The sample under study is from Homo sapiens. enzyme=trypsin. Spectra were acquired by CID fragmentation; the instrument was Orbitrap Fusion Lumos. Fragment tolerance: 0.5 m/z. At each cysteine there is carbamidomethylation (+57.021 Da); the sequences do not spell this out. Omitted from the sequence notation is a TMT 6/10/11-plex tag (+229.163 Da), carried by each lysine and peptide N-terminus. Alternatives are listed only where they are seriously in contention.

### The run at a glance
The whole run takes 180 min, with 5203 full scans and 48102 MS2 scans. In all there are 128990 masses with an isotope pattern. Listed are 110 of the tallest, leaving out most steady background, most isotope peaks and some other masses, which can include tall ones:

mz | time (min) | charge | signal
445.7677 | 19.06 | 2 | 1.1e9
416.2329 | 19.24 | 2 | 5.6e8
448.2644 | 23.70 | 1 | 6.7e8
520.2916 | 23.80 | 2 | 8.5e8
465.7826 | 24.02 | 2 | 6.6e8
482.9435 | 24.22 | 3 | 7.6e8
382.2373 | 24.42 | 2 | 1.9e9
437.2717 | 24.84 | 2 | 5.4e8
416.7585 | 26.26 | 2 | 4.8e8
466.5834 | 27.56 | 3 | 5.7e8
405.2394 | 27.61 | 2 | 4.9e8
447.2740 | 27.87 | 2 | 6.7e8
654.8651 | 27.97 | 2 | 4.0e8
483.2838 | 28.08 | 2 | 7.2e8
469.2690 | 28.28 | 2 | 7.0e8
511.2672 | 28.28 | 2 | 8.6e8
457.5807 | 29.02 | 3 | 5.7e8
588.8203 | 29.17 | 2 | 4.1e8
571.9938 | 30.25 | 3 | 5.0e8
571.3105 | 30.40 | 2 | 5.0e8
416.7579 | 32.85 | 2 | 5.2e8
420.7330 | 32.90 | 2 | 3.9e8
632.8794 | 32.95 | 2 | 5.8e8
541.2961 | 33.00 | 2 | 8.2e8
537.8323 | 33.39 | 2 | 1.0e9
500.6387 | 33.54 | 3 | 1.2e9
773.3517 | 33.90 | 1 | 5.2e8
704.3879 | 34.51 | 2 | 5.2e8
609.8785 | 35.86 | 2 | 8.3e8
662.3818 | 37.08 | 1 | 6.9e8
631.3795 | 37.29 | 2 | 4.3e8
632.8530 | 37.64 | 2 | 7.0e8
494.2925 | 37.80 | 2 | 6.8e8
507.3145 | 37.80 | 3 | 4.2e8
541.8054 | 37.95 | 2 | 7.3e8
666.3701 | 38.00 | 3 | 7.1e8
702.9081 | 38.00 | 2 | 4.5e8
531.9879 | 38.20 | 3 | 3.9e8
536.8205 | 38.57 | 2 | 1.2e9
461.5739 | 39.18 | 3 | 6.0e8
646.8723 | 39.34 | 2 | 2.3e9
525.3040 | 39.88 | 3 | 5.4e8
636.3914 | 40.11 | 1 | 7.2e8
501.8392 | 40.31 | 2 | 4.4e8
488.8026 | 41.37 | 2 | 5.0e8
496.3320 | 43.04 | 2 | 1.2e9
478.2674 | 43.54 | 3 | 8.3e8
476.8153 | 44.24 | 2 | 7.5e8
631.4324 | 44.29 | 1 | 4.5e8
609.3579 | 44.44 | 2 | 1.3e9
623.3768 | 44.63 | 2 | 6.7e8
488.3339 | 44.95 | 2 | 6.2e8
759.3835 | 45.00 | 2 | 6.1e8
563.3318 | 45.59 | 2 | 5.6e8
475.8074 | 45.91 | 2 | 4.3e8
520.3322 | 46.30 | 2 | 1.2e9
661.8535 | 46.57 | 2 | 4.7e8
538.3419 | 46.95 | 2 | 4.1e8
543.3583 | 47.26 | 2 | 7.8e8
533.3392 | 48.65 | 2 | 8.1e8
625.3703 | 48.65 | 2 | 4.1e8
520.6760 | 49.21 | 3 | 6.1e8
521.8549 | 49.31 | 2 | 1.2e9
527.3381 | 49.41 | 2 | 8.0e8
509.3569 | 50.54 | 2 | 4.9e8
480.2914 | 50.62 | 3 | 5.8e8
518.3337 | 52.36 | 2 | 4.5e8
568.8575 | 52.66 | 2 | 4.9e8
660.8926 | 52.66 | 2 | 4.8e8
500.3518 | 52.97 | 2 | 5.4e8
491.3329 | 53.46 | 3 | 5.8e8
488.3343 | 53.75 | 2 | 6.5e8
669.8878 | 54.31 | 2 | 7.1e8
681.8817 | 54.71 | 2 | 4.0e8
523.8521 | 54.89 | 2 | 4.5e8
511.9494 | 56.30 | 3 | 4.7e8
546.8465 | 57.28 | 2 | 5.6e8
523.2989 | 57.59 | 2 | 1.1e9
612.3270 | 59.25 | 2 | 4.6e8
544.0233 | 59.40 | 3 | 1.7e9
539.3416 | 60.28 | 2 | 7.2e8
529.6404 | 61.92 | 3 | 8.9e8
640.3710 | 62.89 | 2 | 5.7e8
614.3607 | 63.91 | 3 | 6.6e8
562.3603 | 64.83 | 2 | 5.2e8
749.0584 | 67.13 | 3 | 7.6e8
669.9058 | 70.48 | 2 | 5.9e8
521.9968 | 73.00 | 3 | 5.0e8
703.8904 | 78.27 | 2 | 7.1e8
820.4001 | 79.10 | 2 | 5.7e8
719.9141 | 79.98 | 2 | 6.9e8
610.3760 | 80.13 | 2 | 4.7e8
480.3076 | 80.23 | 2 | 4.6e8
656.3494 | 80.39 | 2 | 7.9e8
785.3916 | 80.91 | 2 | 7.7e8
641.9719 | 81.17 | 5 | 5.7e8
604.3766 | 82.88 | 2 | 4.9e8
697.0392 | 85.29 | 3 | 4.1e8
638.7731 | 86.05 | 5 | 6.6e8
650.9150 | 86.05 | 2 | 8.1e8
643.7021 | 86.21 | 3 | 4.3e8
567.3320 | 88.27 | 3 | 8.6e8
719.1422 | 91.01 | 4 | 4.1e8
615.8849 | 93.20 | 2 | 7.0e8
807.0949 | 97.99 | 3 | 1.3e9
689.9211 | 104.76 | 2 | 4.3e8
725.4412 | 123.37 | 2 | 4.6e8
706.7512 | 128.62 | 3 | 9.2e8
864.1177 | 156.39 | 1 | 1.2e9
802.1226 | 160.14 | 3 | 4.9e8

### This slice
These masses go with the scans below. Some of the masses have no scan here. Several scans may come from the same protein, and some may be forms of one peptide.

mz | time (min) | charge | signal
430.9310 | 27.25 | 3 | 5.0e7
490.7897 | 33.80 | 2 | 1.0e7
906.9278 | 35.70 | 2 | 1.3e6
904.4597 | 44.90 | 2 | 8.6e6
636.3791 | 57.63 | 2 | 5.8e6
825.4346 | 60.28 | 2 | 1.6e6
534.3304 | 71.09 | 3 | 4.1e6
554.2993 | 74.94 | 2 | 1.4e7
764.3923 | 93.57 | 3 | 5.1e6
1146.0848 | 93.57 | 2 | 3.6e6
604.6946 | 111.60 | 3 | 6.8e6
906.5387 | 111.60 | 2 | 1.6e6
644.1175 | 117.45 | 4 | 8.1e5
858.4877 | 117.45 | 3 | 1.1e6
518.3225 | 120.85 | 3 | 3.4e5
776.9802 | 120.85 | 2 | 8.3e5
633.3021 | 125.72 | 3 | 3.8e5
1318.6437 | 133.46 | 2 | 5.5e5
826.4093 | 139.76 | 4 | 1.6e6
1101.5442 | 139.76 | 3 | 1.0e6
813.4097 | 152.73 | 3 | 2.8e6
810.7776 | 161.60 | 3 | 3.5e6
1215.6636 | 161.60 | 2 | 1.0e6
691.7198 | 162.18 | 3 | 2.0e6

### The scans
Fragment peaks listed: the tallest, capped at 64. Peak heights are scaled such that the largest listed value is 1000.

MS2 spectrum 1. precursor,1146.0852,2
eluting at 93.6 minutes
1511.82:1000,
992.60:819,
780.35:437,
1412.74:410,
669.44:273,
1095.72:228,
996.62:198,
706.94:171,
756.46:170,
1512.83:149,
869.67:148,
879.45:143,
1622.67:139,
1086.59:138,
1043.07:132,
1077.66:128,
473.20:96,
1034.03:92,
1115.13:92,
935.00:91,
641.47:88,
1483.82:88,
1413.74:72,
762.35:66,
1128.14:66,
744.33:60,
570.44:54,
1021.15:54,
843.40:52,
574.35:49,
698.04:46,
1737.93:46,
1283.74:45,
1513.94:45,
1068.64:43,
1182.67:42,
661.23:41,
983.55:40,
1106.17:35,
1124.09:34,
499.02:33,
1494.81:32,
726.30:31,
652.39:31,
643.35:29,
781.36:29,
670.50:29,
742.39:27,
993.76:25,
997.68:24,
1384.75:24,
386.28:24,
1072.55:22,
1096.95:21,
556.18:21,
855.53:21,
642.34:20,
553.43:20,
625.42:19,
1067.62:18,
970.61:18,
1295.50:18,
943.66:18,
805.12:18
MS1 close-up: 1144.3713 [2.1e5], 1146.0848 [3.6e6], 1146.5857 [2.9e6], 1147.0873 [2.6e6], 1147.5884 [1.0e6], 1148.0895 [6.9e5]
Possible identities:
1. RLAVPTEVSTEVPEMDTST - high
From: Zinc finger protein 593 (ZNF593, O00488)
Fragment matches: {"780.35": "y7", "879.45": "y8", "1622.67": "y15", "386.28": "b1", "570.44": "b3", "669.44": "b4", "996.62": "b7", "1095.72": "b8", "1182.67": "b9", "1283.74": "b10", "1412.74": "b11", "706.94": "b11(2+)", "1511.82": "b12", "756.46": "b12(2+)", "1737.93": "b14", "869.67": "b14(2+)", "935.00": "b15(2+)", "992.60": "b16(2+)", "1043.07": "b17(2+)", "1086.59": "b18(2+)", "762.35": "y7-H2O", "553.43": "b3-NH3", "652.39": "b4-NH3", "1077.66": "b8-H2O", "1494.81": "b12-NH3", "1034.03": "b17-H2O(2+)", "641.47": "a4", "1384.75": "a11", "1483.82": "a12", "670.50": "b4 iso1", "781.36": "y7 iso1", "997.68": "b7 iso1", "1413.74": "b11 iso1", "1512.83": "b12 iso1"}

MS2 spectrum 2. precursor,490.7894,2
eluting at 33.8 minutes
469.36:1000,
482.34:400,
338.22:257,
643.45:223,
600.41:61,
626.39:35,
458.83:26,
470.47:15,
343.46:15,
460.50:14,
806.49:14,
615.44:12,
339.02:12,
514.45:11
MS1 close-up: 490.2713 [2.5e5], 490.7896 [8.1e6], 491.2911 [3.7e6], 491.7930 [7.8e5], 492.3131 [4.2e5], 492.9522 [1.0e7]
Possible identities:
1. LAGATYR - low
From: Uncharacterized aarF domain-containing protein kinase 5 (ADCK5, Q3MIX3), if the peptide is right
Fragment matches: {"338.22": "y2", "643.45": "b5", "806.49": "b6", "626.39": "b5-NH3"}

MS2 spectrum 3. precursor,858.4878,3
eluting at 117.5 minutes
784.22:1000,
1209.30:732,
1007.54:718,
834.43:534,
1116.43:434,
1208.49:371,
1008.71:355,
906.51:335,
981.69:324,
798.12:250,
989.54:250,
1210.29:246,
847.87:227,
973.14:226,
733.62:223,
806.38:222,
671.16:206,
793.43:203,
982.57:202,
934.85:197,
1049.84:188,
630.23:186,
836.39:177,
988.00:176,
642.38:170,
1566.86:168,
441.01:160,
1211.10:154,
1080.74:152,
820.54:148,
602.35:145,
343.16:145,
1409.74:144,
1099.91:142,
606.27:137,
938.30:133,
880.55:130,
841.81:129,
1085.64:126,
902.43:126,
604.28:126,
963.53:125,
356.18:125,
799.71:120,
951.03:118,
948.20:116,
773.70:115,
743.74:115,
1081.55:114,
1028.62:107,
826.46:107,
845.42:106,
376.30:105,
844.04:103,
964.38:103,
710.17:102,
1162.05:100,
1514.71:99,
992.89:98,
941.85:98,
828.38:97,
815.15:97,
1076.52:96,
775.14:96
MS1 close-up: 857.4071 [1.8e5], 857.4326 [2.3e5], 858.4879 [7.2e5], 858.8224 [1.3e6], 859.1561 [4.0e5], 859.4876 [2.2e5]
Possible identities:
1. LASEYLTPEEMVTFKK - high
From: U4/U6.U5 tri-snRNP-associated protein 1 (SART1, O43290)
Fragment matches: {"376.30": "y1", "733.62": "y2", "880.55": "y3", "441.01": "y3(2+)", "981.69": "y4", "1080.74": "y5", "1566.86": "y9", "784.22": "y9(2+)", "834.43": "y10(2+)", "1116.43": "y15(2+)", "343.16": "b1", "630.23": "b4", "793.43": "b5", "906.51": "b6", "1007.54": "b7", "1099.91": "b15(2+)", "775.14": "y9-H2O(2+)", "989.54": "b7-H2O", "602.35": "a4", "982.57": "y4 iso1", "1008.71": "b7 iso1", "1081.55": "y5 iso1"}

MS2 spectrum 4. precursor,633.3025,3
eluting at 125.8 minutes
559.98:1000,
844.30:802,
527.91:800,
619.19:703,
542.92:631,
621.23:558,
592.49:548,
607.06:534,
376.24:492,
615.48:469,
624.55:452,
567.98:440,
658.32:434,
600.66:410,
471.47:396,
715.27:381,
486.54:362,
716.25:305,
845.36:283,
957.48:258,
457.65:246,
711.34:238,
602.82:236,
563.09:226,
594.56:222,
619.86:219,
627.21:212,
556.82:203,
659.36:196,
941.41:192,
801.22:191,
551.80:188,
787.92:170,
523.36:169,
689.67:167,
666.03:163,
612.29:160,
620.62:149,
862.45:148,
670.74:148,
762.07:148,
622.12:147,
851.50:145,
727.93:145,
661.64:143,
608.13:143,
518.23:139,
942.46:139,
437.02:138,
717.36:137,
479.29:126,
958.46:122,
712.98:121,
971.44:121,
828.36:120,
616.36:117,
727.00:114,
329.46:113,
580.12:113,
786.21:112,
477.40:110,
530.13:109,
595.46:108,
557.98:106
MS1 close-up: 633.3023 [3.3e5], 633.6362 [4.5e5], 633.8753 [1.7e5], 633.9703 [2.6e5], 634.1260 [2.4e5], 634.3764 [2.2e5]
Possible identities:
1. WNQPWLEFDMM[+15.9949]R - low
2. WNQPWLEFDM[+15.9949]MR - low
Localization is not certain.
From: Large ribosomal subunit protein bL19m (MRPL19, P49406)
Fragment matches (best match): {"715.27": "y5", "844.30": "y6", "957.48": "y7", "479.29": "y7(2+)", "621.23": "y9(2+)", "658.32": "b3", "941.41": "b5", "527.91": "b6(2+)", "592.49": "b7(2+)", "666.03": "b8(2+)", "862.45": "b11(2+)", "659.36": "b3 iso1", "845.36": "y6 iso1", "942.46": "b5 iso1", "958.46": "y7 iso1"}

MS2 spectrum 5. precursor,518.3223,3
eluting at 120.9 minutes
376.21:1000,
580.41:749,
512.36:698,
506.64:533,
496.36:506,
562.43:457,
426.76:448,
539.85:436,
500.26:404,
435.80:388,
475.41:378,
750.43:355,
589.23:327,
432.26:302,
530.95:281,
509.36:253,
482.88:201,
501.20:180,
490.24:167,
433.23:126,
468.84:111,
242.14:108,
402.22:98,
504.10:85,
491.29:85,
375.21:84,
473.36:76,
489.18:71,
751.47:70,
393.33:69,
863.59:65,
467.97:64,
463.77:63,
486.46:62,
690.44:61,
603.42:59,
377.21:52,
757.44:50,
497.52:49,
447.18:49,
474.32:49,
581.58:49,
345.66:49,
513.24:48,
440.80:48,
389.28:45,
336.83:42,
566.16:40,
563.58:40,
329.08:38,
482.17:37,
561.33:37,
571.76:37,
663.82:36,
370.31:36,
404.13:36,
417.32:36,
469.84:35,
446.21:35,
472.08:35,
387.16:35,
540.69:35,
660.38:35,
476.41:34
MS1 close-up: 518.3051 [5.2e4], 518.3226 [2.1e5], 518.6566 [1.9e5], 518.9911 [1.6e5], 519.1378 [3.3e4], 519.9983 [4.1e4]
Possible identities:
1. FLLM[+15.9949]LQSVK - high
From: N-alpha-acetyltransferase 15, NatA auxiliary subunit (NAA15, Q9BXJ9) (or a close relative)
Fragment matches: {"376.21": "y1", "475.41": "y2", "562.43": "y3", "690.44": "y4", "402.22": "y5(2+)", "490.24": "b2", "603.42": "b3", "750.43": "b4", "863.59": "b5", "432.26": "b5(2+)", "496.36": "b6(2+)", "539.85": "b7(2+)", "530.95": "b7-H2O(2+)", "589.23": "y8(2+) or b8(2+)", "512.36": "precursor-H2O(3+)", "476.41": "y2 iso1", "563.58": "y3 iso1", "751.47": "b4 iso1"}

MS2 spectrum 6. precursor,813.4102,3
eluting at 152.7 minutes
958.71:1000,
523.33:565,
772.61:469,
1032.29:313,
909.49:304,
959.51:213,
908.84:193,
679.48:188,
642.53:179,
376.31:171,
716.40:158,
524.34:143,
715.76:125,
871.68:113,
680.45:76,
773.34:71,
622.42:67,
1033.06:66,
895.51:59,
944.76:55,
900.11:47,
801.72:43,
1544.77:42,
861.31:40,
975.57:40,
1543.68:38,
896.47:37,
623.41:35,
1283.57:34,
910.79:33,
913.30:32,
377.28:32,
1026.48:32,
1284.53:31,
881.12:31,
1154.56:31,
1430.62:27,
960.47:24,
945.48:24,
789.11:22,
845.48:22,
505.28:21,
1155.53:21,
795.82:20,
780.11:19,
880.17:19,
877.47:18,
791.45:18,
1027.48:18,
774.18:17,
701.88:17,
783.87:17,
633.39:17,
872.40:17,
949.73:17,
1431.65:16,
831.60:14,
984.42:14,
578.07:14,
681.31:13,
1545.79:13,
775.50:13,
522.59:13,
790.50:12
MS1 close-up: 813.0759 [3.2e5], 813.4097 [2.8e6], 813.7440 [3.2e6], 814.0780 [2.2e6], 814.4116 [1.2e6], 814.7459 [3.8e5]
Possible identities:
1. FCDTCLQEFLSEGVFK - high
From: TNF receptor-associated factor 4 (TRAF4, Q9BUZ4)
Fragment matches: {"376.31": "y1", "523.33": "y2", "622.42": "y3", "679.48": "y4", "895.51": "y6", "913.30": "b5", "1026.48": "b6", "1154.56": "b7", "1283.57": "b8", "642.53": "b8(2+)", "1430.62": "b9", "715.76": "b9(2+)", "1543.68": "b10", "772.61": "b10(2+)", "908.84": "b13(2+)", "958.71": "b14(2+)", "1032.29": "b15(2+)", "871.68": "b12-H2O(2+)", "900.11": "b13-H2O(2+)", "524.34": "y2 iso1", "623.41": "y3 iso1", "680.45": "y4 iso1", "896.47": "y6 iso1", "1027.48": "b6 iso1", "1284.53": "b8 iso1", "1431.65": "b9 iso1", "1544.77": "b10 iso1"}

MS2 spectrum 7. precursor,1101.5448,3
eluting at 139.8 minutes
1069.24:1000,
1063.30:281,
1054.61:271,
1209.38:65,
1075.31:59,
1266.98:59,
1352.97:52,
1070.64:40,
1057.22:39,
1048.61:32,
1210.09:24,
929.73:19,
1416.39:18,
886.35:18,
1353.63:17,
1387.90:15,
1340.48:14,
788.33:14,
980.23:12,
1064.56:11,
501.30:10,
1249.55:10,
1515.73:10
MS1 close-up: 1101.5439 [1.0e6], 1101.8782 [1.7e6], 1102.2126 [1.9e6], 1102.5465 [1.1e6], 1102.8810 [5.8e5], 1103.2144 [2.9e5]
Possible identities:
1. TTS[+79.9663]GDDACNLTSFRPATLTVTNFFK - medium
2. T[+79.9663]TSGDDACNLTSFRPATLTVTNFFK - very low
3. TT[+79.9663]SGDDACNLTSFRPATLTVTNFFK - very low
Localization is not certain.
From: Dedicator of cytokinesis protein 7 (DOCK7, Q96N67)
Fragment matches (best match): {"1266.98": "y20(2+)", "886.35": "b6", "501.30": "b3-H3PO4", "788.33": "b6-H3PO4", "1069.24": "precursor-H3PO4(3+)"}

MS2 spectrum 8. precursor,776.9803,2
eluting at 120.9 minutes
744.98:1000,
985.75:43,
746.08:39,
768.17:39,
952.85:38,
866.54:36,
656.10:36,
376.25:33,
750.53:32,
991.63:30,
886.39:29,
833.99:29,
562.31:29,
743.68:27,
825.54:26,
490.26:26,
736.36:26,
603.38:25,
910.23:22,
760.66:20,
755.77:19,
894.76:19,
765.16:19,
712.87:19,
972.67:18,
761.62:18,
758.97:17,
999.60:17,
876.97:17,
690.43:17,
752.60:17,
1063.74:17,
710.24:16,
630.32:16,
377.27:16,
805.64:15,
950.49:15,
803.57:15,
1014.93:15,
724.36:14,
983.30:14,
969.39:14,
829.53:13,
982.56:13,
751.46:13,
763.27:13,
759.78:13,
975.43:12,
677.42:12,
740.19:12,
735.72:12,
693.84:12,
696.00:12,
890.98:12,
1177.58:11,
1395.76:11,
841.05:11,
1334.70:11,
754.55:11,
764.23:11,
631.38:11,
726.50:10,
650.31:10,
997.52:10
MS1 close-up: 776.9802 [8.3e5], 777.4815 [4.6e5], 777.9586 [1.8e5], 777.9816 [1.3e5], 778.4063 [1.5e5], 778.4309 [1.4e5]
The same neutral mass as scan 5, at another charge and at about the same time. The peaks in common include that scan's b2, b3, b4, y1 and y3.
Possible identities:
1. FLLM[+15.9949]LQSVK - fairly high
From: N-alpha-acetyltransferase 15, NatA auxiliary subunit (NAA15, Q9BXJ9) (or a close relative)
Fragment matches: {"376.25": "y1", "562.31": "y3", "490.26": "b2", "603.38": "b3", "750.53": "b4", "991.63": "b6", "768.17": "precursor-H2O(2+)", "751.46": "b4 iso1"}

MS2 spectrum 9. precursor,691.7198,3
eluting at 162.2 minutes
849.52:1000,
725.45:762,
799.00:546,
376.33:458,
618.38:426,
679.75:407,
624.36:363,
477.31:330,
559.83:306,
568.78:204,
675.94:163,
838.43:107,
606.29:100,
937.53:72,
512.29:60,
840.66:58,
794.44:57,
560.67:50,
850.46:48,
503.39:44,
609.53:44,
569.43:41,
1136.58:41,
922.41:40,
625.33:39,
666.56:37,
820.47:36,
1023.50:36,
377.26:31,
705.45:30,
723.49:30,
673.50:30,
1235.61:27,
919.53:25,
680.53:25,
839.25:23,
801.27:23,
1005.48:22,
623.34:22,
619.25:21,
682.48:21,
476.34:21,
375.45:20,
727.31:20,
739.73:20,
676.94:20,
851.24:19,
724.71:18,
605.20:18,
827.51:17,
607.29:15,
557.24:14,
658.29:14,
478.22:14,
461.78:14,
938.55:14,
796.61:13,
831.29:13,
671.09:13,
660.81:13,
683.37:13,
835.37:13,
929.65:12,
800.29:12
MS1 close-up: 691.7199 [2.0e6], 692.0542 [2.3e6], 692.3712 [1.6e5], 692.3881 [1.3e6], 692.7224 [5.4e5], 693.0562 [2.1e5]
Possible identities:
1. GSCFIQTLVDVFTK - high
From: Caspase-14 (CASP14, P31944)
Fragment matches: {"376.33": "y1", "477.31": "y2", "624.36": "y3", "723.49": "y4", "838.43": "y5", "937.53": "y6", "794.44": "b5", "922.41": "b6", "1023.50": "b7", "512.29": "b7(2+)", "1136.58": "b8", "568.78": "b8(2+)", "1235.61": "b9", "618.38": "b9(2+)", "675.94": "b10(2+)", "725.45": "b11(2+)", "799.00": "b12(2+)", "849.52": "b13(2+)", "606.29": "y3-H2O", "705.45": "y4-H2O", "820.47": "y5-H2O", "919.53": "y6-H2O", "1005.48": "b7-H2O", "503.39": "b7-H2O(2+)", "559.83": "b8-H2O(2+)", "377.26": "y1 iso1", "478.22": "y2 iso1", "607.29": "y3-H2O iso1", "625.33": "y3 iso1", "839.25": "y5 iso1", "938.55": "y6 iso1"}

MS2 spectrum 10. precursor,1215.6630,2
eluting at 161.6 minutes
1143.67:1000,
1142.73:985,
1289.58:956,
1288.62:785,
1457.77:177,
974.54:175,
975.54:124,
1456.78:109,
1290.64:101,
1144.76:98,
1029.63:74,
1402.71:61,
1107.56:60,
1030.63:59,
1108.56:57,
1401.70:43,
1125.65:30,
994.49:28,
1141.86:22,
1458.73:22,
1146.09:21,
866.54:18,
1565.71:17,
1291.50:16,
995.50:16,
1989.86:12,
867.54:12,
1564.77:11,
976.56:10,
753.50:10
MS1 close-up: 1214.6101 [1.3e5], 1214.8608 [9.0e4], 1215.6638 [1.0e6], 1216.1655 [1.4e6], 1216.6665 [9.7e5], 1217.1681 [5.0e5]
Possible identities:
1. IVPVDIYIPGCPPTAEALLY - fairly high
From: NADH dehydrogenase [ubiquinone] iron-sulfur protein 7, mitochondrial (NDUFS7, O75251)
Fragment matches: {"974.54": "y9", "1288.62": "y12", "1401.70": "y13", "1564.77": "y14", "753.50": "b5", "866.54": "b6", "1029.63": "b7", "1142.73": "b8", "1456.78": "b11", "1125.65": "b8-NH3", "867.54": "b6 iso1", "975.54": "y9 iso1", "1030.63": "b7 iso1"}

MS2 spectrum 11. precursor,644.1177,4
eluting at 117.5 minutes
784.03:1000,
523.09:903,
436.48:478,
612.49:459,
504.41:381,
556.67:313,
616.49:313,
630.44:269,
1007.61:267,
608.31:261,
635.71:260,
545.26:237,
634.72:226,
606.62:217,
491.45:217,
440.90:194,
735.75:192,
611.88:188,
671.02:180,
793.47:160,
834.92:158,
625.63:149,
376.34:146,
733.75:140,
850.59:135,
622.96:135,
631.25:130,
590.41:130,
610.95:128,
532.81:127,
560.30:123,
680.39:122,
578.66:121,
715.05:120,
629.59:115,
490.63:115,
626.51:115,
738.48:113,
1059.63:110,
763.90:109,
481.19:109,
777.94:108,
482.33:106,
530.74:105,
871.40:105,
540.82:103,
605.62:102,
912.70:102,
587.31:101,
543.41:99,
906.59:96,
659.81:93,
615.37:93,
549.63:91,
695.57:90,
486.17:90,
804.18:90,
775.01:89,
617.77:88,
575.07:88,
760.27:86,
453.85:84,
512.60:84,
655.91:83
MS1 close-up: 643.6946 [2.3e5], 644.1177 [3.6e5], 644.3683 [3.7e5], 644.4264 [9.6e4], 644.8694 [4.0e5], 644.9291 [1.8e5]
Same neutral mass as scan 3, in a different charge state and at about the same time. The peaks in common include that scan's b4, b5, b6, b7, y1 and y9(2+).
Possible identities:
1. LASEYLTPEEMVTFKK - high
From: U4/U6.U5 tri-snRNP-associated protein 1 (SART1, O43290)
Fragment matches: {"376.34": "y1", "606.62": "y6(2+)", "735.75": "y8(2+)", "784.03": "y9(2+)", "523.09": "y9(3+)", "556.67": "y10(3+)", "630.44": "b4", "793.47": "b5", "906.59": "b6", "1007.61": "b7", "504.41": "b7(2+)", "612.49": "b4-H2O", "631.25": "b4 iso1"}

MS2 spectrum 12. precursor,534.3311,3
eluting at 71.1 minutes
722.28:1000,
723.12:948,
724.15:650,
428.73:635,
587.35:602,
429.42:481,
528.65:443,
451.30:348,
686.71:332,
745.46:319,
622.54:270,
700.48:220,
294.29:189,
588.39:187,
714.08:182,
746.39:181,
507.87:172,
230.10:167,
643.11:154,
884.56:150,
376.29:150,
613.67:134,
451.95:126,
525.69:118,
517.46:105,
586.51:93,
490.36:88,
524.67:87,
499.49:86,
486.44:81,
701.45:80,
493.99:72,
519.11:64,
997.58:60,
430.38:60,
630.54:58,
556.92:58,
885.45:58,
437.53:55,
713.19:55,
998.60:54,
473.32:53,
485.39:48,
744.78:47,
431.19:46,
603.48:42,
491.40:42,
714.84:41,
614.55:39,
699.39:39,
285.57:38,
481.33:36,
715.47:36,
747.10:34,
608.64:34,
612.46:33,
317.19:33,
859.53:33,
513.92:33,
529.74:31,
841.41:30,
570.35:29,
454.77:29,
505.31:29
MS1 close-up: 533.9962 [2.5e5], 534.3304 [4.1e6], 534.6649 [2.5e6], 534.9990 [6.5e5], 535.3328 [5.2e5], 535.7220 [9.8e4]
Possible identities:
1. SISLDRLPNK - high
From: Protein MCM10 homolog (MCM10, Q7L590)
Fragment matches: {"376.29": "y1", "490.36": "y2", "587.35": "y3", "294.29": "y3(2+)", "700.48": "y4", "428.73": "y5(2+)", "486.44": "y6(2+)", "586.51": "y8(2+)", "643.11": "y9(2+)", "317.19": "b1", "517.46": "b3", "630.54": "b4", "745.46": "b5", "451.30": "b6(2+)", "507.87": "b7(2+)", "613.67": "b9(2+)", "473.32": "y2-NH3", "570.35": "y3-NH3", "612.46": "b4-H2O", "884.56": "b6-NH3", "997.58": "b7-NH3", "528.65": "precursor-H2O(3+)", "588.39": "y3 iso1", "701.45": "y4 iso1", "746.39": "b5 iso1", "885.45": "b6-NH3 iso1"}

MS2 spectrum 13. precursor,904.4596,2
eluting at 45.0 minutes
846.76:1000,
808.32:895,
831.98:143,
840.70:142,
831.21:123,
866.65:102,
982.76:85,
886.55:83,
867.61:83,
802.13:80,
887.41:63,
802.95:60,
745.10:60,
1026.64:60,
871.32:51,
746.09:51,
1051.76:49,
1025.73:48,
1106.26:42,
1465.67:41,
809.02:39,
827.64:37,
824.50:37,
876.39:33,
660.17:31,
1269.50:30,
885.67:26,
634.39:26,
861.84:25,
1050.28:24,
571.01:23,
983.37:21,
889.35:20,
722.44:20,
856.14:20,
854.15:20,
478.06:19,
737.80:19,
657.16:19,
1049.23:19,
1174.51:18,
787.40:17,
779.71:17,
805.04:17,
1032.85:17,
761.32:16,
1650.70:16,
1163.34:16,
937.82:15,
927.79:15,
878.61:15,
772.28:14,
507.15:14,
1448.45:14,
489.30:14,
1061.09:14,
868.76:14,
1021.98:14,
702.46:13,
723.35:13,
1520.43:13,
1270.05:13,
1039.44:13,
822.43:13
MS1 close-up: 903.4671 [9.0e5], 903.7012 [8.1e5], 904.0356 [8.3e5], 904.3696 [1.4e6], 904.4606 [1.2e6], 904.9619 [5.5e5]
Possible identities:
1. LYQNAESNNQELR - low
From: Angiogenic factor with G patch and FHA domains 1 (AGGF1, Q8N302), if the peptide is right
Fragment matches: {"1465.67": "y12", "634.39": "b3"}

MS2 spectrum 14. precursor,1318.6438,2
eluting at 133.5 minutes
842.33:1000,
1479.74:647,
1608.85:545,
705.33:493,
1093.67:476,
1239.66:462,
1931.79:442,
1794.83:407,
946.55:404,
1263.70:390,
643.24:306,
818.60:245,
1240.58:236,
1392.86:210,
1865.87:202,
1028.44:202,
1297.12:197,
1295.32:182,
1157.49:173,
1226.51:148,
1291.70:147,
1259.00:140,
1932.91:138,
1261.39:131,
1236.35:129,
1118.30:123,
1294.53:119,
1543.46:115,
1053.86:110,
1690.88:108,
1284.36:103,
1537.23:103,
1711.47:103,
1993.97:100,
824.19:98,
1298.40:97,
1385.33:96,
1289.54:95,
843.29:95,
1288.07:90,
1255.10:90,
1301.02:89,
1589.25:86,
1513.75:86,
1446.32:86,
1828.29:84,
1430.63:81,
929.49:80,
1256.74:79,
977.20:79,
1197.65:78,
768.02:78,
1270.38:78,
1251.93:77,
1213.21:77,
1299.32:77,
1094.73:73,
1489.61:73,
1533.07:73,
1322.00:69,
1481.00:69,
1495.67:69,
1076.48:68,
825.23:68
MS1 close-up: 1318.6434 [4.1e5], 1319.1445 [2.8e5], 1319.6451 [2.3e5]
Possible identities: unknown

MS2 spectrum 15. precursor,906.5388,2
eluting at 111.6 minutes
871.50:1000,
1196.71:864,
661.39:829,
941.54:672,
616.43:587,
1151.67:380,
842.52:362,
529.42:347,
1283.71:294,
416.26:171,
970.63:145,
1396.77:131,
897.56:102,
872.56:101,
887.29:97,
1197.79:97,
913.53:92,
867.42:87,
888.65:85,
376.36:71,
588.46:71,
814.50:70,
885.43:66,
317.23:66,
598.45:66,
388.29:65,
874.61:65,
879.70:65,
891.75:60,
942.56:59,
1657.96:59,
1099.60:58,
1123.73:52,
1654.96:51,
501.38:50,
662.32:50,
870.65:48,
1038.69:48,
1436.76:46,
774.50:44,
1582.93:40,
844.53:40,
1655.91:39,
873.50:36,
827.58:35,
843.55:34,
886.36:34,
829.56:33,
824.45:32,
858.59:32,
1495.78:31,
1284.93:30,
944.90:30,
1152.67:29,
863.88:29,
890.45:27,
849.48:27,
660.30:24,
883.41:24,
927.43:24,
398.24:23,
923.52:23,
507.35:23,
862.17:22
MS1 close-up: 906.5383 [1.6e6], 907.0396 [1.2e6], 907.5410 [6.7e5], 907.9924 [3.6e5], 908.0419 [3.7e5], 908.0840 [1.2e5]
Possible identities:
1. SVLSPEVPLPGMK - high
From: Dedicator of cytokinesis protein 7 (DOCK7, Q96N67)
Fragment matches: {"376.36": "y1", "507.35": "y2", "661.39": "y4", "774.50": "y5", "871.50": "y6", "970.63": "y7", "1099.60": "y8", "1196.71": "y9", "1283.71": "y10", "1396.77": "y11", "317.23": "b1", "416.26": "b2", "529.42": "b3", "616.43": "b4", "842.52": "b6", "941.54": "b7", "1038.69": "b8", "1151.67": "b9", "1436.76": "b12", "398.24": "b2-H2O", "598.45": "b4-H2O", "824.45": "b6-H2O", "923.52": "b7-H2O", "388.29": "a2", "501.38": "a3", "588.46": "a4", "814.50": "a6", "913.53": "a7", "1123.73": "a9", "897.56": "precursor-H2O(2+)", "662.32": "y4 iso1", "843.55": "b6 iso1", "872.56": "y6 iso1", "942.56": "b7 iso1", "1152.67": "b9 iso1", "1197.79": "y9 iso1"}

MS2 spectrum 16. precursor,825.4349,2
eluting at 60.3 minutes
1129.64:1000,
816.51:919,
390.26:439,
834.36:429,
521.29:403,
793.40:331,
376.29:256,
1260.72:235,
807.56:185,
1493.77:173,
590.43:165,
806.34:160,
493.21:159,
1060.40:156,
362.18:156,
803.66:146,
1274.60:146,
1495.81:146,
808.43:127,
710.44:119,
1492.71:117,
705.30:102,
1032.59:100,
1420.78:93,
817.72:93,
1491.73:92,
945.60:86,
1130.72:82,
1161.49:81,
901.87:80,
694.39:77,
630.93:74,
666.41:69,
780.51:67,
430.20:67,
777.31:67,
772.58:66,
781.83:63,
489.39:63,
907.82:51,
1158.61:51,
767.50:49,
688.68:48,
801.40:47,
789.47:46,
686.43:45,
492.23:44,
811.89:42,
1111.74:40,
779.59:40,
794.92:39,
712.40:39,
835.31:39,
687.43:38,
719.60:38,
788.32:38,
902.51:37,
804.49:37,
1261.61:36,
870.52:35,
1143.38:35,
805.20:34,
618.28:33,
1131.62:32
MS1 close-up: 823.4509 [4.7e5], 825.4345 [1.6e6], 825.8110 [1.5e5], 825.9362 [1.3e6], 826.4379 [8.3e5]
Possible identities:
1. CMPSEPETIK - high
From: Probable helicase senataxin (SETX, Q7Z333)
Fragment matches: {"376.29": "y1", "489.39": "y2", "590.43": "y3", "719.60": "y4", "945.60": "y6", "1032.59": "y7", "1129.64": "y8", "1260.72": "y9", "630.93": "y9(2+)", "390.26": "b1", "521.29": "b2", "618.28": "b3", "705.30": "b4", "834.36": "b5", "1060.40": "b7", "1161.49": "b8", "1274.60": "b9", "1111.74": "y8-H2O", "362.18": "a1", "493.21": "a2", "806.34": "a5", "835.31": "b5 iso1", "1130.72": "y8 iso1", "1261.61": "y9 iso1"}

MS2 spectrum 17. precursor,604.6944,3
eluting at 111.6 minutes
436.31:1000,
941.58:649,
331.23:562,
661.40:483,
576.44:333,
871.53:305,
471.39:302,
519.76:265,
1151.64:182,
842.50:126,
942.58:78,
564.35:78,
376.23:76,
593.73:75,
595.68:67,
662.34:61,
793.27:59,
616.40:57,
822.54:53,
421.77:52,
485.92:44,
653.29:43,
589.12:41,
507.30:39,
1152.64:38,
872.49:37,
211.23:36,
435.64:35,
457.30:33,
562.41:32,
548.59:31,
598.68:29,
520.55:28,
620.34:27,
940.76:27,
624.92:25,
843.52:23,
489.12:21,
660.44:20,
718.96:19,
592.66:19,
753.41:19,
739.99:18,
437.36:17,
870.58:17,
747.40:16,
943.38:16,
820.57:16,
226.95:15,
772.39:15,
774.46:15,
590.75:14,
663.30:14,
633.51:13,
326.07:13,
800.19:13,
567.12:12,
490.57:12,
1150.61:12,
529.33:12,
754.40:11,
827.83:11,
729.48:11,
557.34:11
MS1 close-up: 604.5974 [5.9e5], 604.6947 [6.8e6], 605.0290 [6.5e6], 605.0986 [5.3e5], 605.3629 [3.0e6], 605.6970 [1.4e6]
The same neutral mass as scan 15, at another charge and at about the same time. Recurring here: scan 15's b4, b6, b7, b9, y1, y2, y4 and y6.
Possible identities:
1. SVLSPEVPLPGMK - high
From: Dedicator of cytokinesis protein 7 (DOCK7, Q96N67)
Fragment matches: {"376.23": "y1", "507.30": "y2", "564.35": "y3", "661.40": "y4", "331.23": "y4(2+)", "871.53": "y6", "436.31": "y6(2+)", "485.92": "y7(2+)", "616.40": "b4", "842.50": "b6", "421.77": "b6(2+)", "941.58": "b7", "471.39": "b7(2+)", "519.76": "b8(2+)", "1151.64": "b9", "576.44": "b9(2+)", "624.92": "b10(2+)", "662.34": "y4 iso1", "843.52": "b6 iso1", "872.49": "y6 iso1", "942.58": "b7 iso1", "1152.64": "b9 iso1"}

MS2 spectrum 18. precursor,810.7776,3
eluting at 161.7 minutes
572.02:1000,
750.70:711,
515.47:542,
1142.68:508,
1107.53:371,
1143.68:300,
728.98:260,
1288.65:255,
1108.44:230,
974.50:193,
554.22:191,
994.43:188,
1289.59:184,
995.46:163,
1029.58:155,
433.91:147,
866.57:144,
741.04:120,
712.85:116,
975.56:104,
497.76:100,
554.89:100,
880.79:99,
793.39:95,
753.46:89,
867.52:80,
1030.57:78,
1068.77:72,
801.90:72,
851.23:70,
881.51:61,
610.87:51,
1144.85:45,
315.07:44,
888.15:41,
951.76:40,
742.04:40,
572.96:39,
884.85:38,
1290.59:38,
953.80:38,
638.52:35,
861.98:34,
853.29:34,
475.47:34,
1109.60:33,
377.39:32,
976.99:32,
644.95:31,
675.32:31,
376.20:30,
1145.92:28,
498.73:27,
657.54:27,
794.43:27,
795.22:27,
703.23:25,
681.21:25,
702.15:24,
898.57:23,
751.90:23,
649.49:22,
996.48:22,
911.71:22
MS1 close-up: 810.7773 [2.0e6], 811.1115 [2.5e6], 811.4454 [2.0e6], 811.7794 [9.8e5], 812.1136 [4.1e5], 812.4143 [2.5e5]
Same neutral mass as scan 10, at another charge and at about the same time. The peaks in common include that scan's b5, b6, b7, b8, y9 and y12.
Possible identities:
1. IVPVDIYIPGCPPTAEALLY - fairly high
From: NADH dehydrogenase [ubiquinone] iron-sulfur protein 7, mitochondrial (NDUFS7, O75251)
Fragment matches: {"974.50": "y9", "1288.65": "y12", "638.52": "b4", "753.46": "b5", "866.57": "b6", "433.91": "b6(2+)", "1029.58": "b7", "515.47": "b7(2+)", "1142.68": "b8", "572.02": "b8(2+)", "728.98": "b11(2+)", "1068.77": "b18(2+)", "867.52": "b6 iso1", "975.56": "y9 iso1", "1030.57": "b7 iso1", "1143.68": "b8 iso1", "1289.59": "y12 iso1"}

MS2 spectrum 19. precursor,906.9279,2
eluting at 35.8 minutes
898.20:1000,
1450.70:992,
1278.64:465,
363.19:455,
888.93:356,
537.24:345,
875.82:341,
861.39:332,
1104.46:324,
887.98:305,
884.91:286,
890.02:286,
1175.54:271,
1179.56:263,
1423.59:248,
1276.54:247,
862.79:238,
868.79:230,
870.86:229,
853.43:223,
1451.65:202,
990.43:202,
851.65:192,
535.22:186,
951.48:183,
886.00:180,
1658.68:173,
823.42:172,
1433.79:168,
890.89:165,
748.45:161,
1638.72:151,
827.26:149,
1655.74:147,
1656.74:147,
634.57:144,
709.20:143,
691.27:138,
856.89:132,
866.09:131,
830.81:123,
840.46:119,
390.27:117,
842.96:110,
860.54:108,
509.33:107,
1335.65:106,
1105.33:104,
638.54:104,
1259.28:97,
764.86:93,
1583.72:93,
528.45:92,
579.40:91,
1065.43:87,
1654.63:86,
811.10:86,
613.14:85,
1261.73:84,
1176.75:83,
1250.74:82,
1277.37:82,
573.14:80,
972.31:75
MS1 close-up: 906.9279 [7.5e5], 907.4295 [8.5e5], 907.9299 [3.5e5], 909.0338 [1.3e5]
Possible identities:
1. CFTANQNNVGDTSR - high
From: Probable helicase senataxin (SETX, Q7Z333)
Fragment matches: {"363.19": "y3", "535.22": "y5", "748.45": "y7", "990.43": "y9", "1104.46": "y10", "1175.54": "y11", "1276.54": "y12", "1423.59": "y13", "390.27": "b1", "537.24": "b2", "823.42": "b5", "951.48": "b6", "1065.43": "b7", "1179.56": "b8", "1278.64": "b9", "1335.65": "b10", "1450.70": "b11", "1638.72": "b13", "972.31": "y9-H2O", "691.27": "b4-H2O", "509.33": "a2", "898.20": "precursor-H2O(2+)", "1105.33": "y10 iso1", "1277.37": "y12 iso1", "1451.65": "b11 iso1"}

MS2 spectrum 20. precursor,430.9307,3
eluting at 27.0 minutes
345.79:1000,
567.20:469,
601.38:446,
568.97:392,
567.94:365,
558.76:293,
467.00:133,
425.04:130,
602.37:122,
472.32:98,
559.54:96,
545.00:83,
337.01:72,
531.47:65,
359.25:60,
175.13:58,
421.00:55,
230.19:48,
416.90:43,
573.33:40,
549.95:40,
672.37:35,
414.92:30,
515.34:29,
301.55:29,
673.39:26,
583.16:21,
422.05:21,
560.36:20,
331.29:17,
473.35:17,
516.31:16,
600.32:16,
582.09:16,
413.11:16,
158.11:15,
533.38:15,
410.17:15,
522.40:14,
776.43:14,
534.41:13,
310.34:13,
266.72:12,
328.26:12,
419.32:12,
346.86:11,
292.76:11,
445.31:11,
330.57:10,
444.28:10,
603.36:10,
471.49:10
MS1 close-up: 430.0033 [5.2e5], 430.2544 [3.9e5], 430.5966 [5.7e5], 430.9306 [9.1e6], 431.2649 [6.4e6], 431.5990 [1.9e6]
Possible identities:
1. EIEASKR - high
From: Large ribosomal subunit protein bL19m (MRPL19, P49406)
Fragment matches: {"175.13": "y1", "345.79": "y4(2+)", "467.00": "y6(2+)", "359.25": "b1", "472.32": "b2", "601.38": "b3", "672.37": "b4", "558.76": "b6(2+)", "515.34": "y2-NH3", "549.95": "b6-H2O(2+)", "573.33": "a3", "425.04": "precursor-H2O(3+)", "473.35": "b2 iso1"}

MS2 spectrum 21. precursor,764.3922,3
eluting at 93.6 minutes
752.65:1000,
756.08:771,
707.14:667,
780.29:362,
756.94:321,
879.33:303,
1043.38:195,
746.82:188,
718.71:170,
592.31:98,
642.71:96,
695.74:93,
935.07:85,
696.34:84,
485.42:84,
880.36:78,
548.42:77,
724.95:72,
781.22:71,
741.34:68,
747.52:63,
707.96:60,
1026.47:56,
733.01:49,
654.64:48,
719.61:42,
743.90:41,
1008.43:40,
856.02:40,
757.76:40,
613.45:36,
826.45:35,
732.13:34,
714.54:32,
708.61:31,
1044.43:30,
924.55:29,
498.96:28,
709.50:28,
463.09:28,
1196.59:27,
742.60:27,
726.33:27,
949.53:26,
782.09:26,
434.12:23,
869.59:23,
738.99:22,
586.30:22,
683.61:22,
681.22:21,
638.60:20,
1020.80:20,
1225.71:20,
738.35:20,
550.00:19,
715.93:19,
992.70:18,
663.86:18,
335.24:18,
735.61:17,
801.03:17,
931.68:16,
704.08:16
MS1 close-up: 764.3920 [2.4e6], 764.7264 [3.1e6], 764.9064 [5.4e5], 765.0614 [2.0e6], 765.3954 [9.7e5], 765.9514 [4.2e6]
The same neutral mass as scan 1, at another charge and at about the same time. Shared peaks include scan 1's b11(2+), b12(2+), b14(2+), b15(2+), b17(2+), y7 and y8.
Possible identities:
1. RLAVPTEVSTEVPEMDTST - high
From: Zinc finger protein 593 (ZNF593, O00488)
Fragment matches: {"780.29": "y7", "879.33": "y8", "1008.43": "y9", "1196.59": "y11", "548.42": "b8(2+)", "592.31": "b9(2+)", "642.71": "b10(2+)", "707.14": "b11(2+)", "756.08": "b12(2+)", "869.59": "b14(2+)", "935.07": "b15(2+)", "1043.38": "b17(2+)", "781.22": "y7 iso1", "880.36": "y8 iso1"}

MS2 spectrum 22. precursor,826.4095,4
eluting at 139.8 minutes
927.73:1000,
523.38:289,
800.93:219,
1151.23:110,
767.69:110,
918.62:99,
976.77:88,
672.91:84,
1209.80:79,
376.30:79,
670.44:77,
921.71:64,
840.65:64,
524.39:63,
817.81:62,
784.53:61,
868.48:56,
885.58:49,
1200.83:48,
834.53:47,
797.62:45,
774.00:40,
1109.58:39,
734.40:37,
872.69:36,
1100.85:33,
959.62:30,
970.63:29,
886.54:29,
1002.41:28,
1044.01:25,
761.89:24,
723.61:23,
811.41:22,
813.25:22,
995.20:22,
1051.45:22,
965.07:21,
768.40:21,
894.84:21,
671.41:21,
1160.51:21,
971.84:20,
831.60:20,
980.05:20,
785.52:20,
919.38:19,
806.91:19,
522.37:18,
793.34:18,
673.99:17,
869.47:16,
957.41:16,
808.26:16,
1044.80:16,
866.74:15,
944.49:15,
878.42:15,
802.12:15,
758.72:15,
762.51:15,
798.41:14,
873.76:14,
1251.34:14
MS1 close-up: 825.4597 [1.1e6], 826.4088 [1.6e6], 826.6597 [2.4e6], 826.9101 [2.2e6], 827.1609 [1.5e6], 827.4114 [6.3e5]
Possible identities:
1. TTS[+79.9663]GDDACNLTSFRPATLTVTNFFK - medium
2. TT[+79.9663]SGDDACNLTSFRPATLTVTNFFK - very low
3. T[+79.9663]TSGDDACNLTSFRPATLTVTNFFK - very low
Localization is not certain.
From: Dedicator of cytokinesis protein 7 (DOCK7, Q96N67)
Fragment matches (best match): {"376.30": "y1", "523.38": "y2", "670.44": "y3", "784.53": "y4", "885.58": "y5", "980.05": "y15(2+)", "957.41": "b7", "672.91": "b10(2+)", "918.62": "b14(2+)", "1002.41": "b16(2+)", "1109.58": "b18(2+)", "927.73": "b23(3+)", "1044.01": "b17-H2O(2+)", "1151.23": "b19-H2O(2+)", "524.39": "y2 iso1", "671.41": "y3 iso1", "785.52": "y4 iso1", "886.54": "y5 iso1"}

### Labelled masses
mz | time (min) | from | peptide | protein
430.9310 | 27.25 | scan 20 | EIEASKR | MRPL19
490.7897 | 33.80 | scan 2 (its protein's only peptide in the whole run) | LAGATYR (only a guess) | ADCK5, if the peptide is right (rests on one peptide)
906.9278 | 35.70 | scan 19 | CFTANQNNVGDTSR | SETX
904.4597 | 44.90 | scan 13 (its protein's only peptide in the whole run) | LYQNAESNNQELR (uncertain) | AGGF1, if the peptide is right (rests on one peptide)
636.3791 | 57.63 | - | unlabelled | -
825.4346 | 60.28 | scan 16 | CMPSEPETIK | SETX
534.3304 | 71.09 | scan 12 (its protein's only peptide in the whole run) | SISLDRLPNK | MCM10 (rests on one peptide)
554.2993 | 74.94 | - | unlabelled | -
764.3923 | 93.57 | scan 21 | RLAVPTEVSTEVPEMDTST | ZNF593
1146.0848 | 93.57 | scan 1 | RLAVPTEVSTEVPEMDTST | ZNF593
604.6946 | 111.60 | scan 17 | SVLSPEVPLPGMK | DOCK7
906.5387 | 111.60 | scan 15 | SVLSPEVPLPGMK | DOCK7
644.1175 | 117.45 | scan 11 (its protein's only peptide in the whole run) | LASEYLTPEEMVTFKK | SART1 (rests on one peptide)
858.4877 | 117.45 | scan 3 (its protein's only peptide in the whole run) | LASEYLTPEEMVTFKK | SART1 (rests on one peptide)
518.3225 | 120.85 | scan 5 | FLLM[+15.9949]LQSVK | NAA15 (or a close relative)
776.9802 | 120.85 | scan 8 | FLLM[+15.9949]LQSVK | NAA15 (or a close relative)
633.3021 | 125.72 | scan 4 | WNQPWLEFDMM[+15.9949]R (site uncertain) | MRPL19
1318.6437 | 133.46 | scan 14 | unlabelled | -
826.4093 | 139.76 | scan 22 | TTS[+79.9663]GDDACNLTSFRPATLTVTNFFK (site uncertain) | DOCK7
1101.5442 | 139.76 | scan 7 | TTS[+79.9663]GDDACNLTSFRPATLTVTNFFK (site uncertain) | DOCK7
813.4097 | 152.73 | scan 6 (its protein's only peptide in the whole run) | FCDTCLQEFLSEGVFK | TRAF4 (rests on one peptide)
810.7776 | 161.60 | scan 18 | IVPVDIYIPGCPPTAEALLY | NDUFS7
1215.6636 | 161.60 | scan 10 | IVPVDIYIPGCPPTAEALLY | NDUFS7
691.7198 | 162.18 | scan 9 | GSCFIQTLVDVFTK | CASP14

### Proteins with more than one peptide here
- Scans 4 and 20: 2 peptides of Large ribosomal subunit protein bL19m (MRPL19, P49406). These scans cover residues 260-271 and 285-291 of its 292 residues.
- Scans 7, 15, 17 and 22: 2 peptides of Dedicator of cytokinesis protein 7 (DOCK7, Q96N67). These scans cover residues 450-474 and 699-711 of its 2140 residues.
- Scans 16 and 19: 2 peptides of Probable helicase senataxin (SETX, Q7Z333). These scans cover residues 997-1010 and 1416-1425 of its 2677 residues.